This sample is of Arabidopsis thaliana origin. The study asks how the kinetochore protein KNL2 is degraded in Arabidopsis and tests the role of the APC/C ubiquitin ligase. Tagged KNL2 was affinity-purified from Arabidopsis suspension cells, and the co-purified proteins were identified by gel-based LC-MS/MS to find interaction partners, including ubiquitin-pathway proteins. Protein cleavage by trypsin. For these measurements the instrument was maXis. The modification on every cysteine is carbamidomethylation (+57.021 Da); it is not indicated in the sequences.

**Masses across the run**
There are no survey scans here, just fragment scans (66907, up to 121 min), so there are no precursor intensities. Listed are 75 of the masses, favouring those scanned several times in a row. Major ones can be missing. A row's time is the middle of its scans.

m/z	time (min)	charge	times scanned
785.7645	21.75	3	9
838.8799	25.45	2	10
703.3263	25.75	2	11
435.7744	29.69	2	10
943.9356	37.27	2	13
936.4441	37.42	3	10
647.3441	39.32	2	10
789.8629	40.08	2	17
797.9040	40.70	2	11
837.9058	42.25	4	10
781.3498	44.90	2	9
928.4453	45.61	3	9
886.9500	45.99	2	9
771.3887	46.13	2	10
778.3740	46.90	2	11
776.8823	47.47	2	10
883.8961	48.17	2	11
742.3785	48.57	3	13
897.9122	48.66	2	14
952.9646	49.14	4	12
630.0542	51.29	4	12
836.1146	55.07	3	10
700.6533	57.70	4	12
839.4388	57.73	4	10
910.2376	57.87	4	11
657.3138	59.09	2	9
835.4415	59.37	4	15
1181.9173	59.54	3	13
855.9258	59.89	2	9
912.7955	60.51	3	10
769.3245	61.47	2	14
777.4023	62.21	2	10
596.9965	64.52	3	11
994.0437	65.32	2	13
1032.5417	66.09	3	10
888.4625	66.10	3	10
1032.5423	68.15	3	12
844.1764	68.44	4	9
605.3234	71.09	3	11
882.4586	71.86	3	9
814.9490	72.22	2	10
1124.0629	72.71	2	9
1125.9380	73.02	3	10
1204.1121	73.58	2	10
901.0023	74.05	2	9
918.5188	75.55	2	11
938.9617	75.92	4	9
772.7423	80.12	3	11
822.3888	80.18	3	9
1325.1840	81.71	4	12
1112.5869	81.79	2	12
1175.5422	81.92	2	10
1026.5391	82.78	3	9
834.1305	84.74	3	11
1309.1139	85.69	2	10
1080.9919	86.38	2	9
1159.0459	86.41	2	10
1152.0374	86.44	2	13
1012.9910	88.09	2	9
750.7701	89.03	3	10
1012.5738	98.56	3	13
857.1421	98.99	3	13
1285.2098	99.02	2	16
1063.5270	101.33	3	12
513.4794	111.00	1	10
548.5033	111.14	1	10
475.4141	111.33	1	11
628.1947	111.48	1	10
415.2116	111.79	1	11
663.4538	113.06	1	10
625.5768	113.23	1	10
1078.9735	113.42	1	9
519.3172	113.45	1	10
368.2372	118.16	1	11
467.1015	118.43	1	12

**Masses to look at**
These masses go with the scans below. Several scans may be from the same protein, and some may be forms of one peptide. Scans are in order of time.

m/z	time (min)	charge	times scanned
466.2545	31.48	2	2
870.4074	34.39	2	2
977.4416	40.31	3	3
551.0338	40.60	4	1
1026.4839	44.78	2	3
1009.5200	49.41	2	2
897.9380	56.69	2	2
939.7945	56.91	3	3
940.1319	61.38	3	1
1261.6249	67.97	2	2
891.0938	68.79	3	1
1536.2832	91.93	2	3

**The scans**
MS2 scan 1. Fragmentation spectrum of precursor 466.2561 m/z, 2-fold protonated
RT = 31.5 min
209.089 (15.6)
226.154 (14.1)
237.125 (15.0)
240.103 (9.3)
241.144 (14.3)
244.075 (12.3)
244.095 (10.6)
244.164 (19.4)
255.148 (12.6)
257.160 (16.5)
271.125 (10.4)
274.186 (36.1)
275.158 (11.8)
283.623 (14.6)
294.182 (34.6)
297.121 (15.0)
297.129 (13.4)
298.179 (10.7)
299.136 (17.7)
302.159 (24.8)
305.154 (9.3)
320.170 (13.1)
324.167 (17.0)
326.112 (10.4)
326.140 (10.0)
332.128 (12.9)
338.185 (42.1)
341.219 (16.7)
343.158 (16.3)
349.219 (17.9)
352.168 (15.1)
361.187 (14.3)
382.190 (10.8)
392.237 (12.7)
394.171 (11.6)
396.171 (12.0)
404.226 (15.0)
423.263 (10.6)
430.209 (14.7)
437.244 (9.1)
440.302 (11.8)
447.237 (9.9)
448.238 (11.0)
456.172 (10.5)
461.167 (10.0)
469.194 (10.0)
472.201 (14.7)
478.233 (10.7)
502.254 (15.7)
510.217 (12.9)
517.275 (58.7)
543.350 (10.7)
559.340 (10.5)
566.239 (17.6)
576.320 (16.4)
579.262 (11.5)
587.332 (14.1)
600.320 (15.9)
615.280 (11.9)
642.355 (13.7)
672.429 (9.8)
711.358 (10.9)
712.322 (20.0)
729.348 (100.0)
Sequence: none found

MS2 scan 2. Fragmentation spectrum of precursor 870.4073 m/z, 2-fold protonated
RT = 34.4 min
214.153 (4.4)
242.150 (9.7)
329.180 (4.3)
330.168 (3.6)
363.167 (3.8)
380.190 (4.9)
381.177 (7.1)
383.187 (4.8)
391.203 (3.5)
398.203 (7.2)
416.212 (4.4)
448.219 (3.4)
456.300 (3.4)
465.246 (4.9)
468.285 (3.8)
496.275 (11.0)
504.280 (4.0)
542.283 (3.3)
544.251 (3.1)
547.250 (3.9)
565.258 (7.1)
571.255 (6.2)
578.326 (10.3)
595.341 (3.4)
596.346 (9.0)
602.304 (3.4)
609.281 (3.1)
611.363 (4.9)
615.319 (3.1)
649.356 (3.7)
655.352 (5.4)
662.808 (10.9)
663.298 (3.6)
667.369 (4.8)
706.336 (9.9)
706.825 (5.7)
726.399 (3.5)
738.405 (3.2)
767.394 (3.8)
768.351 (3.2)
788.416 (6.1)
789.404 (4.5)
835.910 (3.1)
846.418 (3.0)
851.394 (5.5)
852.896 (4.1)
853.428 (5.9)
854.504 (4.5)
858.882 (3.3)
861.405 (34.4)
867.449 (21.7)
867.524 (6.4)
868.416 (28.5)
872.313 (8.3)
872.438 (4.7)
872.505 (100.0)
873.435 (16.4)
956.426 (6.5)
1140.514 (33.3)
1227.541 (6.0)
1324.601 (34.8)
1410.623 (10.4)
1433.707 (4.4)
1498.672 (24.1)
Sequence: QISSPSPSSYSDDTLR 99%
Protein: DGCR14-like protein (F17A17.13, Q9S7V6)
Assignments:
- a2, 214.15
- b2, 242.15
- b3, 329.18
- internal-DTL, 330.17
- b4-H2O, 398.20
- b4, 416.21
- y4, 504.28
- y12(2+), 662.81
- y6, 706.34
- y7-H2O, 851.39
- parent-H2O(2+), 861.41
- y8, 956.43
- y10, 1140.51
- y11, 1227.54
- y12, 1324.60
- y14, 1498.67

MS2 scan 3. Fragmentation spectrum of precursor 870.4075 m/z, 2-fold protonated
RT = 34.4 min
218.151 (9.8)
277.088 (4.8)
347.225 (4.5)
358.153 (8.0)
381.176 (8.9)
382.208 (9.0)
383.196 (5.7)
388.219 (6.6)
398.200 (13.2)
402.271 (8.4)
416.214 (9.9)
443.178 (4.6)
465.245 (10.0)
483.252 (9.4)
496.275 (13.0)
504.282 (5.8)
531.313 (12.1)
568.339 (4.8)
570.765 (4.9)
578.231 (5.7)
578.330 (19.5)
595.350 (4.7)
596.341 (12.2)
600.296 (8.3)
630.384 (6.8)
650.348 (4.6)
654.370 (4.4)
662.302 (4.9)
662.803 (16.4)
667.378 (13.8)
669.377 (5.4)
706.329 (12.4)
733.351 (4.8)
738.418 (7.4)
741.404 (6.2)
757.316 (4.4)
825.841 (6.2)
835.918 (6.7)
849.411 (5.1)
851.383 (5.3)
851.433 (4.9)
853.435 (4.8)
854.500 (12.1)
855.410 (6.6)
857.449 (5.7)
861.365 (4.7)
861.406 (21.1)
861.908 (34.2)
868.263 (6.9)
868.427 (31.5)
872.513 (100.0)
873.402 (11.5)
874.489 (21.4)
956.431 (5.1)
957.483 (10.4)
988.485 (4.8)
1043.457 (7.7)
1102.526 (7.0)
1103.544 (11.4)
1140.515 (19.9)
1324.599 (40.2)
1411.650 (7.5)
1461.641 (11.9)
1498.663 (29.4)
Same precursor as scan 2 and at about the same time. Recurring here: that scan's b4, y4, y6, y8, y10, y12, y12(2+) and y14.
Sequence: QISSPSPSSYSDDTLR 99%
Protein: DGCR14-like protein (F17A17.13, Q9S7V6)
Assignments:
- a4, 388.22
- b4-H2O, 398.20
- b4, 416.21
- y4, 504.28
- y10(2+), 570.77
- b6, 600.30
- y12(2+), 662.80
- y6, 706.33
- y7-H2O, 851.38
- parent-H2O(2+), 861.41
- parent-H2O(2+) iso1, 861.91
- y8, 956.43
- y9, 1043.46
- y10, 1140.52
- y12, 1324.60
- y13, 1411.65
- y14, 1498.66
Probable second peptide in the scan: EM[+15.9949]DDENDDQVEALAK [z=2] - y2 218.15, y4 402.27, y5 531.31, y6 630.38, y13 1461.64

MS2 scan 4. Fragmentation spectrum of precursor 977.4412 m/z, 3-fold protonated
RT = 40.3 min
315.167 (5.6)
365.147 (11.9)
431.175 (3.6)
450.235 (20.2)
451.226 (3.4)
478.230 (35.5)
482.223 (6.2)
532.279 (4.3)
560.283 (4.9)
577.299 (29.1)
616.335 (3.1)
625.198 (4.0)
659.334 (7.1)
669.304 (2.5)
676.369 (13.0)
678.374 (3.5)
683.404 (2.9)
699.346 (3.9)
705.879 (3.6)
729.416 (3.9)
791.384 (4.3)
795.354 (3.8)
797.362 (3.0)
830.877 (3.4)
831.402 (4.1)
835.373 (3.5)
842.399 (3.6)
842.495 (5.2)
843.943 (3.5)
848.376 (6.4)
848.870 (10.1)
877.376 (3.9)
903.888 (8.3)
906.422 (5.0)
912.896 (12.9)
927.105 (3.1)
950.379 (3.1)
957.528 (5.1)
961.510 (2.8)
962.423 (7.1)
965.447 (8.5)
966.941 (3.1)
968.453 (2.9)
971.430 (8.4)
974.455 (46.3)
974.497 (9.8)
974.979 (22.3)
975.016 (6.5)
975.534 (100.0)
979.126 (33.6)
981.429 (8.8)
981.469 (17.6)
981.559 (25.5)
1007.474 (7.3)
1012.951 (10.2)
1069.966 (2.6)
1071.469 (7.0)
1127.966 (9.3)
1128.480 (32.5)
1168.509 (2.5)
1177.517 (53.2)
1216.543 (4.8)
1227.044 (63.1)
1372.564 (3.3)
Sequence: YSNIVVDDTVEPDENETSKPTDYDGK 90%
Protein: Eukaryotic translation initiation factor 3 subunit C (TIF3C1, O49160)
Assignments:
- internal-SNI, 315.17
- b3, 365.15
- internal-VDDT, 431.18
- a4, 450.24
- b4, 478.23
- y4, 482.22
- b5, 577.30
- b6-NH3, 659.33
- y12-NH3(2+), 669.30
- b6, 676.37
- b7, 791.38
- y7, 795.35
- y15(2+), 848.38
- y15(2+) iso1, 848.87
- y16-H2O(2+), 903.89
- b8, 906.42
- y16(2+), 912.90
- y17(2+), 962.42
- parent-H2O(3+), 971.43
- b9, 1007.47
- y18(2+), 1012.95
- y20(2+), 1127.97
- y21-H2O(2+), 1168.51
- y21(2+), 1177.52
- b22-NH3(2+), 1216.54
- y22(2+), 1227.04

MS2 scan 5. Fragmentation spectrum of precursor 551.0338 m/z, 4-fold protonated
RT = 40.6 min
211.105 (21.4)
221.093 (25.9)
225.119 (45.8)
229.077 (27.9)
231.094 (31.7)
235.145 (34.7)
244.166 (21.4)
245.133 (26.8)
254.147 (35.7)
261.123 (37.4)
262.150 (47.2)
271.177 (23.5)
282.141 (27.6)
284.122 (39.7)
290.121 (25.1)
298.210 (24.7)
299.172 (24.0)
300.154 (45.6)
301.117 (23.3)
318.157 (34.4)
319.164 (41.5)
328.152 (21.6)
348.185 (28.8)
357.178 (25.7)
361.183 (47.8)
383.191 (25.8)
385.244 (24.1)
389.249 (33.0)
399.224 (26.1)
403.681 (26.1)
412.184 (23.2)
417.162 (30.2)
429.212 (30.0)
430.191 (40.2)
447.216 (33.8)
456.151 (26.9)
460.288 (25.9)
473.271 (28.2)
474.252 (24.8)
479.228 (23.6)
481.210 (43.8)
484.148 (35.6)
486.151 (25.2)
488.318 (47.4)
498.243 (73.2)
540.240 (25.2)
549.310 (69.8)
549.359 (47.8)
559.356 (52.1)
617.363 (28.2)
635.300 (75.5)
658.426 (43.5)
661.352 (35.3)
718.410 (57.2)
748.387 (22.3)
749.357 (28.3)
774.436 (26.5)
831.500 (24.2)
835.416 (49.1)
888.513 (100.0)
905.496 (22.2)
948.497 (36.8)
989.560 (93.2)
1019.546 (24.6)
Sequence: IIGVEPADANAMALSLHHGER 90%
Protein: Threonine dehydratase biosynthetic, chloroplastic (OMR1, Q9ZSS6)
Assignments:
- y5(2+), 318.16
- y3, 361.18
- y4-NH3, 481.21
- y4, 498.24
- y5, 635.30
- y6, 748.39
- y7, 835.42
- y8, 948.50
- y9, 1019.55

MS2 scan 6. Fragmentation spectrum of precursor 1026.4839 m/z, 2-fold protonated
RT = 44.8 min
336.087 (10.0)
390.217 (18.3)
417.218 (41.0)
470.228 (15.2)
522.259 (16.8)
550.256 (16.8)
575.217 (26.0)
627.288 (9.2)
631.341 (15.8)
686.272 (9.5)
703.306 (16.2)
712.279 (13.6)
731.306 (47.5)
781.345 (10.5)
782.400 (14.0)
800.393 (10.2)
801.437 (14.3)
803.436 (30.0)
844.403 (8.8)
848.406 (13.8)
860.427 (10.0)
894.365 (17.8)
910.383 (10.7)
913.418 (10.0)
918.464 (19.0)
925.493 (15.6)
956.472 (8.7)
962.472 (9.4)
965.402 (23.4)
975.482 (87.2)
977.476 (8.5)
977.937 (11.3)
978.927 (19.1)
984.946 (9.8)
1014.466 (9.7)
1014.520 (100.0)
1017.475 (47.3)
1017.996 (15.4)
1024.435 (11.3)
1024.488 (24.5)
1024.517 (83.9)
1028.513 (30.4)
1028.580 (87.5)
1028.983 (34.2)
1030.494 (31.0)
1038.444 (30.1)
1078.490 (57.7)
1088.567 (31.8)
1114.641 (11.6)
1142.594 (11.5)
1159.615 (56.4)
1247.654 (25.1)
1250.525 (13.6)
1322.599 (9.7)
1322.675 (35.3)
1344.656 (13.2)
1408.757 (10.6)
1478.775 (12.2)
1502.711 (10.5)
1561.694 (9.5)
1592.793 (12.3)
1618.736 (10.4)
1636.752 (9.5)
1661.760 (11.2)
Sequence: ITDGYGTSDQPPSTLEGWK 90%
Protein: DGCR14-like protein (F17A17.13, Q9S7V6)
Assignments:
- y3, 390.22
- a5, 522.26
- b5, 550.26
- b9, 910.38
- y9, 1014.52
- parent-H2O(2+), 1017.48
- b10, 1038.44
- y10, 1142.59
- y12, 1344.66
- y14, 1502.71

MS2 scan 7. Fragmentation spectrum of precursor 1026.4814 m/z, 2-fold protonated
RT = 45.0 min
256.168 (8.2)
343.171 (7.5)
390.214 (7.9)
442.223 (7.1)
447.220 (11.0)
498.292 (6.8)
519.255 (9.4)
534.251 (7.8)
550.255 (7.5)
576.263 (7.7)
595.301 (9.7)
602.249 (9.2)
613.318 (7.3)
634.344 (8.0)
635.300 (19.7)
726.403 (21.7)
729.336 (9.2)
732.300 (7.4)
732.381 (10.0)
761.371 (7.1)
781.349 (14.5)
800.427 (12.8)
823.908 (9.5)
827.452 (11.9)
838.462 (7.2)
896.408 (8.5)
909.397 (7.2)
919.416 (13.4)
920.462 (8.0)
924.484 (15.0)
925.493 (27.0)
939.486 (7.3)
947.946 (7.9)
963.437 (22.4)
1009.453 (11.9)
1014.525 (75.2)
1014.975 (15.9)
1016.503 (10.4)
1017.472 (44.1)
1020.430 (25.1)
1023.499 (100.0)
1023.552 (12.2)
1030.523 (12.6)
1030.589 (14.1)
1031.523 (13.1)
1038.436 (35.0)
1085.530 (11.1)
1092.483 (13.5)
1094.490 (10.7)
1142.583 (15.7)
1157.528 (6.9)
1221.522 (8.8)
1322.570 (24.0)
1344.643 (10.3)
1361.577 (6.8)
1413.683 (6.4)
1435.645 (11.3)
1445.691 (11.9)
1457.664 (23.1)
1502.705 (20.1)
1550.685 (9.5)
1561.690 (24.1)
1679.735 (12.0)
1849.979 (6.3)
The same precursor as scan 6 and at about the same time. Recurring here: scan 6's b5, b10, y3, y9, y10, y12 and y14.
Sequence: ITDGYGTSDQPPSTLEGWK 90%
Protein: DGCR14-like protein (F17A17.13, Q9S7V6)
Assignments:
- y3, 390.21
- y4, 519.26
- b5, 550.26
- y17(2+), 919.42
- y9, 1014.53
- parent-H2O(2+), 1017.47
- b10-H2O, 1020.43
- b10, 1038.44
- y10, 1142.58
- y12, 1344.64
- y13, 1445.69
- y14, 1502.71

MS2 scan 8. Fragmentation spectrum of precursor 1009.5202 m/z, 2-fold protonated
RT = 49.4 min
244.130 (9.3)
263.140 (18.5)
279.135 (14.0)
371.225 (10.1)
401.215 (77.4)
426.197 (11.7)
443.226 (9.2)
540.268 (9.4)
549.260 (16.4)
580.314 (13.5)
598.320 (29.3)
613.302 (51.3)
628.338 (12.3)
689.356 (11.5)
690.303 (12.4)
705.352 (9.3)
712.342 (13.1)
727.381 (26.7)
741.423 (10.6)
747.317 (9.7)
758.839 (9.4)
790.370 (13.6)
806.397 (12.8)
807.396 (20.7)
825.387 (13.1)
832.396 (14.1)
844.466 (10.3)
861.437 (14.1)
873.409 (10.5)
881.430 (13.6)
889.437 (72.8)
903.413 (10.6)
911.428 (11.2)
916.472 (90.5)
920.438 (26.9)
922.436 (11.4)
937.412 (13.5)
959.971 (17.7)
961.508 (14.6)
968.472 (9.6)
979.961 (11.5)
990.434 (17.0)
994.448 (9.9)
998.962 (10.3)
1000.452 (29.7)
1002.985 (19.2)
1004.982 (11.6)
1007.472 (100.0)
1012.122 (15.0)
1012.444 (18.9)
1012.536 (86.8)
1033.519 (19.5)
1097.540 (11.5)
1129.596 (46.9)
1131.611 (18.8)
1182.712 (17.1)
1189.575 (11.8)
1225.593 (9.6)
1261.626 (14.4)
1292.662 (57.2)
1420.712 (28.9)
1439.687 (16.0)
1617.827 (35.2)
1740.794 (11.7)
Sequence: VSPNSLQYPAGYLGAVPER 99%
Protein: Threonine dehydratase biosynthetic, chloroplastic (OMR1, Q9ZSS6)
Assignments:
- y3, 401.22
- internal-NSLQ, 443.23
- b6-H2O, 580.31
- b6, 598.32
- y6, 628.34
- y7, 741.42
- b8, 889.44
- y17(2+), 916.47
- y18(2+), 959.97
- y9, 961.51
- b9-H2O, 968.47
- b11-NH3, 1097.54
- y11, 1129.60
- y12, 1292.66
- y13, 1420.71
- b16, 1617.83

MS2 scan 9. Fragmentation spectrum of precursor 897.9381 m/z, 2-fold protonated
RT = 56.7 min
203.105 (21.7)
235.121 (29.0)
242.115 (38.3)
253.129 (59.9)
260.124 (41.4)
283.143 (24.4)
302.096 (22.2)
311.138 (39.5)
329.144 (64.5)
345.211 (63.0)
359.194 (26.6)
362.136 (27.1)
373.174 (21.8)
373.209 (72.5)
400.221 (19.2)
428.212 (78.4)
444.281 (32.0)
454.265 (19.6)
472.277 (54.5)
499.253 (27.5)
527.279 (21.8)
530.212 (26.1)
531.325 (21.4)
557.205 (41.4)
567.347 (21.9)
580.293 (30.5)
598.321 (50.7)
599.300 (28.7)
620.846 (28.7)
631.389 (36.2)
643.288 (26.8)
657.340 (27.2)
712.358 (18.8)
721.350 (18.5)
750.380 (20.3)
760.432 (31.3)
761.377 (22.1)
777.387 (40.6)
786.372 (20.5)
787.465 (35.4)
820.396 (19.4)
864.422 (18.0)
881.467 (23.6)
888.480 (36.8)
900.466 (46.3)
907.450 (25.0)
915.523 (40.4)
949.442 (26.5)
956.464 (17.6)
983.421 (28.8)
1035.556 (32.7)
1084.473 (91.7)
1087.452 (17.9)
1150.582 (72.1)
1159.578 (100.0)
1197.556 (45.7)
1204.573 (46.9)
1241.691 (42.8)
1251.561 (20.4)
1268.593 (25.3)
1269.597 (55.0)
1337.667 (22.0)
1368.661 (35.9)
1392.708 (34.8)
Sequence: DVNVVAITSGANMNFDK 90%
Protein: Threonine dehydratase biosynthetic, chloroplastic (OMR1, Q9ZSS6)
Assignments:
- b3-H2O, 311.14
- b3, 329.14
- internal-ITSG, 359.19
- internal-AITS, 373.21
- a4, 400.22
- b4, 428.21
- b5, 527.28
- b6, 598.32
- b9-H2O, 881.47
- y9, 983.42
- y10, 1084.47
- y11, 1197.56
- y12-NH3, 1251.56
- y12, 1268.59
- b14-H2O, 1368.66

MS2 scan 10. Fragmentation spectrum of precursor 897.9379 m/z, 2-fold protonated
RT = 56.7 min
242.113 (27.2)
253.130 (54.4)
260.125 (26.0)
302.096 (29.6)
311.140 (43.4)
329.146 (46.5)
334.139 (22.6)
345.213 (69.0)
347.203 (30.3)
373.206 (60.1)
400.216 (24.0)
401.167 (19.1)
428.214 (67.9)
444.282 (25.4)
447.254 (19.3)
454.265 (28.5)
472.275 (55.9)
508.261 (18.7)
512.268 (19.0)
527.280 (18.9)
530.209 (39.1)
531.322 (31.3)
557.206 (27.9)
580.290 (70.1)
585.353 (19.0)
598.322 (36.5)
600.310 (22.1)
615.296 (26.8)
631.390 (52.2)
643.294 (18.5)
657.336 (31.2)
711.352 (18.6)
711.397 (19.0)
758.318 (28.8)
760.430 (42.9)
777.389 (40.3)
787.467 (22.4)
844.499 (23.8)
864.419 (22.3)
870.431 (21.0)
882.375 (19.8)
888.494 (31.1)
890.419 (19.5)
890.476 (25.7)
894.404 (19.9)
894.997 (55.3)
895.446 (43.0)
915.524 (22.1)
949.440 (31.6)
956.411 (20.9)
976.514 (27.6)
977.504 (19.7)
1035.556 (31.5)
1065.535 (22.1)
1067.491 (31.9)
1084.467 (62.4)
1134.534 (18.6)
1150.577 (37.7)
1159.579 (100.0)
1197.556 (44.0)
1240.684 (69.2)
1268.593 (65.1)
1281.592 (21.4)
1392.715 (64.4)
The same precursor as scan 9 and at about the same time. The peaks in common include scan 9's b3, b4, b5, b6, y10, y11 and y12.
Sequence: DVNVVAITSGANMNFDK 90%
Protein: Threonine dehydratase biosynthetic, chloroplastic (OMR1, Q9ZSS6)
Assignments:
- b3-H2O, 311.14
- b3, 329.15
- a4, 400.22
- b4, 428.21
- b5, 527.28
- b6, 598.32
- b7, 711.40
- y10, 1084.47
- y11, 1197.56
- y12, 1268.59

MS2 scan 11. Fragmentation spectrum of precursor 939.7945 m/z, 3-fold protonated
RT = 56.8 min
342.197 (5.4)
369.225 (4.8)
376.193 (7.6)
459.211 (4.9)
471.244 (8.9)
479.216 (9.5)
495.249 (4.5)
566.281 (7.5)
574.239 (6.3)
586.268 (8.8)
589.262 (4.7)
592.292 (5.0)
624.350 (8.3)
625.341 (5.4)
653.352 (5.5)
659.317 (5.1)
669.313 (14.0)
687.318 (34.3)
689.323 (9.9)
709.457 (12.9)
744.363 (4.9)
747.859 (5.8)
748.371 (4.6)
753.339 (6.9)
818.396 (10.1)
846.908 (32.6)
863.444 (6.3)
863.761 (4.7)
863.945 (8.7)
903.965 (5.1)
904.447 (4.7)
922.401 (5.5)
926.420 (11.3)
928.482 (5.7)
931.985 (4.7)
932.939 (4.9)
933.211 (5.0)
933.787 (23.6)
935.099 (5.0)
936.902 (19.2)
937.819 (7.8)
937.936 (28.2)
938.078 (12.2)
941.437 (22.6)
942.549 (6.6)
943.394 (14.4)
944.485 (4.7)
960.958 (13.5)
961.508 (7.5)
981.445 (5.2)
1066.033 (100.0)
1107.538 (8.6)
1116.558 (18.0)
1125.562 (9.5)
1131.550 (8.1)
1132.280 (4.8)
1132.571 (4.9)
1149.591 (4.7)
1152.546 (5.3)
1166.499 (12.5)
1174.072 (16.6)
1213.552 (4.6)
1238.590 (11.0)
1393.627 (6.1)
Sequence: LDLEDTPIDIGGSADGPHYNIPSAPPR 90%
Protein: DGCR14-like protein (F17A17.13, Q9S7V6)
Assignments:
- b3, 342.20
- y3, 369.23
- internal-LEDT, 459.21
- b4, 471.24
- b5, 586.27
- y6, 624.35
- b6-H2O, 669.31
- b6, 687.32
- y16(2+), 818.40
- y17(2+), 846.91
- y25(3+), 863.76
- parent-H2O(3+), 933.79
- y19(2+), 960.96
- y21(2+), 1066.03
- b10-H2O, 1107.54
- y22(2+), 1116.56
- b10, 1125.56
- y23(2+), 1174.07
- y24(2+), 1238.59

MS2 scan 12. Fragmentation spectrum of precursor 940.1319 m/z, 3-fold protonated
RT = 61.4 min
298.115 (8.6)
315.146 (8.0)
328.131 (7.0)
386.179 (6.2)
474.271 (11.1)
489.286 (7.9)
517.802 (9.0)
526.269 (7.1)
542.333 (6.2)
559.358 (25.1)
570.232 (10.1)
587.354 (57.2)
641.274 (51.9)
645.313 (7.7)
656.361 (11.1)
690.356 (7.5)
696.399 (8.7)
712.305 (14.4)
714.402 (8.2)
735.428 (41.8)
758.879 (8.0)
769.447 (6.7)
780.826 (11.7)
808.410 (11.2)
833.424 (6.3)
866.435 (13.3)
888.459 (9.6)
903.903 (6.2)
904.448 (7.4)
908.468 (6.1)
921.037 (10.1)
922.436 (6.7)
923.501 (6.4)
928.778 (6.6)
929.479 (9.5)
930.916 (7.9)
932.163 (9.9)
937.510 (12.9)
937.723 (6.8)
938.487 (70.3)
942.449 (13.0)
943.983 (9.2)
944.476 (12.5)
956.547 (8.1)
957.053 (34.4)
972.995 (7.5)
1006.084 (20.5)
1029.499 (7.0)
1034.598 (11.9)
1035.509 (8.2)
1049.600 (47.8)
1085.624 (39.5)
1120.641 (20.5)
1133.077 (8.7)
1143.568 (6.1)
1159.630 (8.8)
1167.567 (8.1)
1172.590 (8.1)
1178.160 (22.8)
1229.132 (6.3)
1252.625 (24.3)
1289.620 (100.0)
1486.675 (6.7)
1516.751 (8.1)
Sequence: unidentified

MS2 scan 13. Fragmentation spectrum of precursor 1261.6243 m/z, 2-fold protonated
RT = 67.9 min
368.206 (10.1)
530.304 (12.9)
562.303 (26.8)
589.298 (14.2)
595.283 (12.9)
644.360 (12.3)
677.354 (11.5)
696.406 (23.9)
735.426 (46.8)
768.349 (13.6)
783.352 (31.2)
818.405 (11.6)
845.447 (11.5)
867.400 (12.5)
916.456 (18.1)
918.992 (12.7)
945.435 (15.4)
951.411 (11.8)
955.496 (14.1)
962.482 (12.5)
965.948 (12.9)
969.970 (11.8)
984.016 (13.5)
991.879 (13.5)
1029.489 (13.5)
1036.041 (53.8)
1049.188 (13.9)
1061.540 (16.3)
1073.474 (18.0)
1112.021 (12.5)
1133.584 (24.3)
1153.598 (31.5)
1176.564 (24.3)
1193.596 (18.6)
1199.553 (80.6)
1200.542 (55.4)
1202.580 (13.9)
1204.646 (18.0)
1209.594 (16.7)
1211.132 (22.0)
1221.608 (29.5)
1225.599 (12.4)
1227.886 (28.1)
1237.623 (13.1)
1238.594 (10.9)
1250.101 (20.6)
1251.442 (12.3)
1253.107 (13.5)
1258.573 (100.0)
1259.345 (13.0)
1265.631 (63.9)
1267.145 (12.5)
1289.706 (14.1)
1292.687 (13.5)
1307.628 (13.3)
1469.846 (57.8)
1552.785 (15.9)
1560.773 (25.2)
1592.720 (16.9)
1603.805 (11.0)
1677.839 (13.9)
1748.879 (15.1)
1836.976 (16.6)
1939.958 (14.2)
Sequence: TSAAASLGM[+15.9949]IQLWDVDSGLSQLDK 60% / none of these 40%
Protein: 26S proteasome non-ATPase regulatory subunit 2 homolog A (RPN1A, Q9SIV2), if the peptide is right
Assignments:
- y9-NH3, 945.44
- y9, 962.48
- b11-H2O, 1029.49
- y10, 1061.54
- y11, 1176.56
- y23-NH3(2+), 1202.58
- parent-NH3(2+), 1253.11
- b15, 1560.77
- y14, 1603.81

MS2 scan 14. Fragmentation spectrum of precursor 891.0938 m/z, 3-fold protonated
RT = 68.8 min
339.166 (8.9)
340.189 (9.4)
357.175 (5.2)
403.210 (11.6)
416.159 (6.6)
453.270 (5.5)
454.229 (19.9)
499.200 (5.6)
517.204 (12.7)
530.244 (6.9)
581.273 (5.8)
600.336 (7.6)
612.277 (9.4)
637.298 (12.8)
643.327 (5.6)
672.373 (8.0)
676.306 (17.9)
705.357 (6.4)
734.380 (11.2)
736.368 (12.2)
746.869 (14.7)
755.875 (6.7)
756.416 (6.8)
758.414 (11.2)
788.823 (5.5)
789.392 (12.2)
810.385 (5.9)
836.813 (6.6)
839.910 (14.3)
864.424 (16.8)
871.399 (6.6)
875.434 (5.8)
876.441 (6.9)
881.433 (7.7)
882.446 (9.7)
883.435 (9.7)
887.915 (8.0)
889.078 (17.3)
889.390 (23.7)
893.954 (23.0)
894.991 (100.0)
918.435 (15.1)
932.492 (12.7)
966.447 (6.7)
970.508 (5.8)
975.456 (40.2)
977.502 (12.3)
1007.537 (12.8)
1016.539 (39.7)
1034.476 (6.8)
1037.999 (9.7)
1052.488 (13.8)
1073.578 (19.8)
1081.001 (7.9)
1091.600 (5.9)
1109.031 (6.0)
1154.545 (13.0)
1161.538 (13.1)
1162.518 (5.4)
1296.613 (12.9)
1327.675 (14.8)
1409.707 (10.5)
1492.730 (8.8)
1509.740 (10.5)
Sequence: TPSPAPGLDESPFITWGEIDGTPMR 90%
Protein: DGCR14-like protein (F17A17.13, Q9S7V6)
Assignments:
- y3, 403.21
- b5, 454.23
- y10(2+), 581.27
- y6, 676.31
- y7, 789.39
- y14(2+), 810.39
- y8, 918.44
- y9, 975.46
- b11-H2O, 1034.48
- b11, 1052.49
- y10, 1161.54
- b13, 1296.61
- b14, 1409.71
- b15-H2O, 1492.73

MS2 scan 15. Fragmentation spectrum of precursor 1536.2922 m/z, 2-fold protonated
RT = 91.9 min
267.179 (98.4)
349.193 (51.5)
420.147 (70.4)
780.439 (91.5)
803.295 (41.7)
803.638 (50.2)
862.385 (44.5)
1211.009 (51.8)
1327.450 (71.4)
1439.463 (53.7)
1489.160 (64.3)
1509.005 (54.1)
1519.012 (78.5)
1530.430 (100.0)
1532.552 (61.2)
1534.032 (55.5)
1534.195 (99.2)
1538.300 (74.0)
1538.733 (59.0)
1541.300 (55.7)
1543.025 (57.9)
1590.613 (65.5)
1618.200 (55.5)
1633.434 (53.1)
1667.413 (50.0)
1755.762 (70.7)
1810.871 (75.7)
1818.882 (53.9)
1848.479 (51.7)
Sequence: no reliable match

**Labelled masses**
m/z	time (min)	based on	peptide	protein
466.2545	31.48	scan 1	no label	-
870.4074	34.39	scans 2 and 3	QISSPSPSSYSDDTLR	F17A17.13
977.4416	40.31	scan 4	YSNIVVDDTVEPDENETSKPTDYDGK	TIF3C1
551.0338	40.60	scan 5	IIGVEPADANAMALSLHHGER	OMR1
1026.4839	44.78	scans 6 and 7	ITDGYGTSDQPPSTLEGWK	F17A17.13
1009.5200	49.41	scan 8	VSPNSLQYPAGYLGAVPER	OMR1
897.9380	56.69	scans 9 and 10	DVNVVAITSGANMNFDK	OMR1
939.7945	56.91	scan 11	LDLEDTPIDIGGSADGPHYNIPSAPPR	F17A17.13
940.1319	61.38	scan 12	no label	-
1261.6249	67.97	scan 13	TSAAASLGM[+15.9949]IQLWDVDSGLSQLDK (uncertain)	RPN1A, if the peptide is right
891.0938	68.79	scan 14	TPSPAPGLDESPFITWGEIDGTPMR	F17A17.13
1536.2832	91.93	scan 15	no label	-

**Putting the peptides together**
- Scans 2, 3, 6, 7, 11 and 14: 4 peptides of DGCR14-like protein (F17A17.13, Q9S7V6). These scans cover residues 11-26, 220-238 and 350-401 of its 508 residues.
- Scans 5, 8, 9 and 10: 3 peptides of Threonine dehydratase biosynthetic, chloroplastic (OMR1, Q9ZSS6). These scans cover residues 62-80, 289-309 and 387-403 of its 592 residues.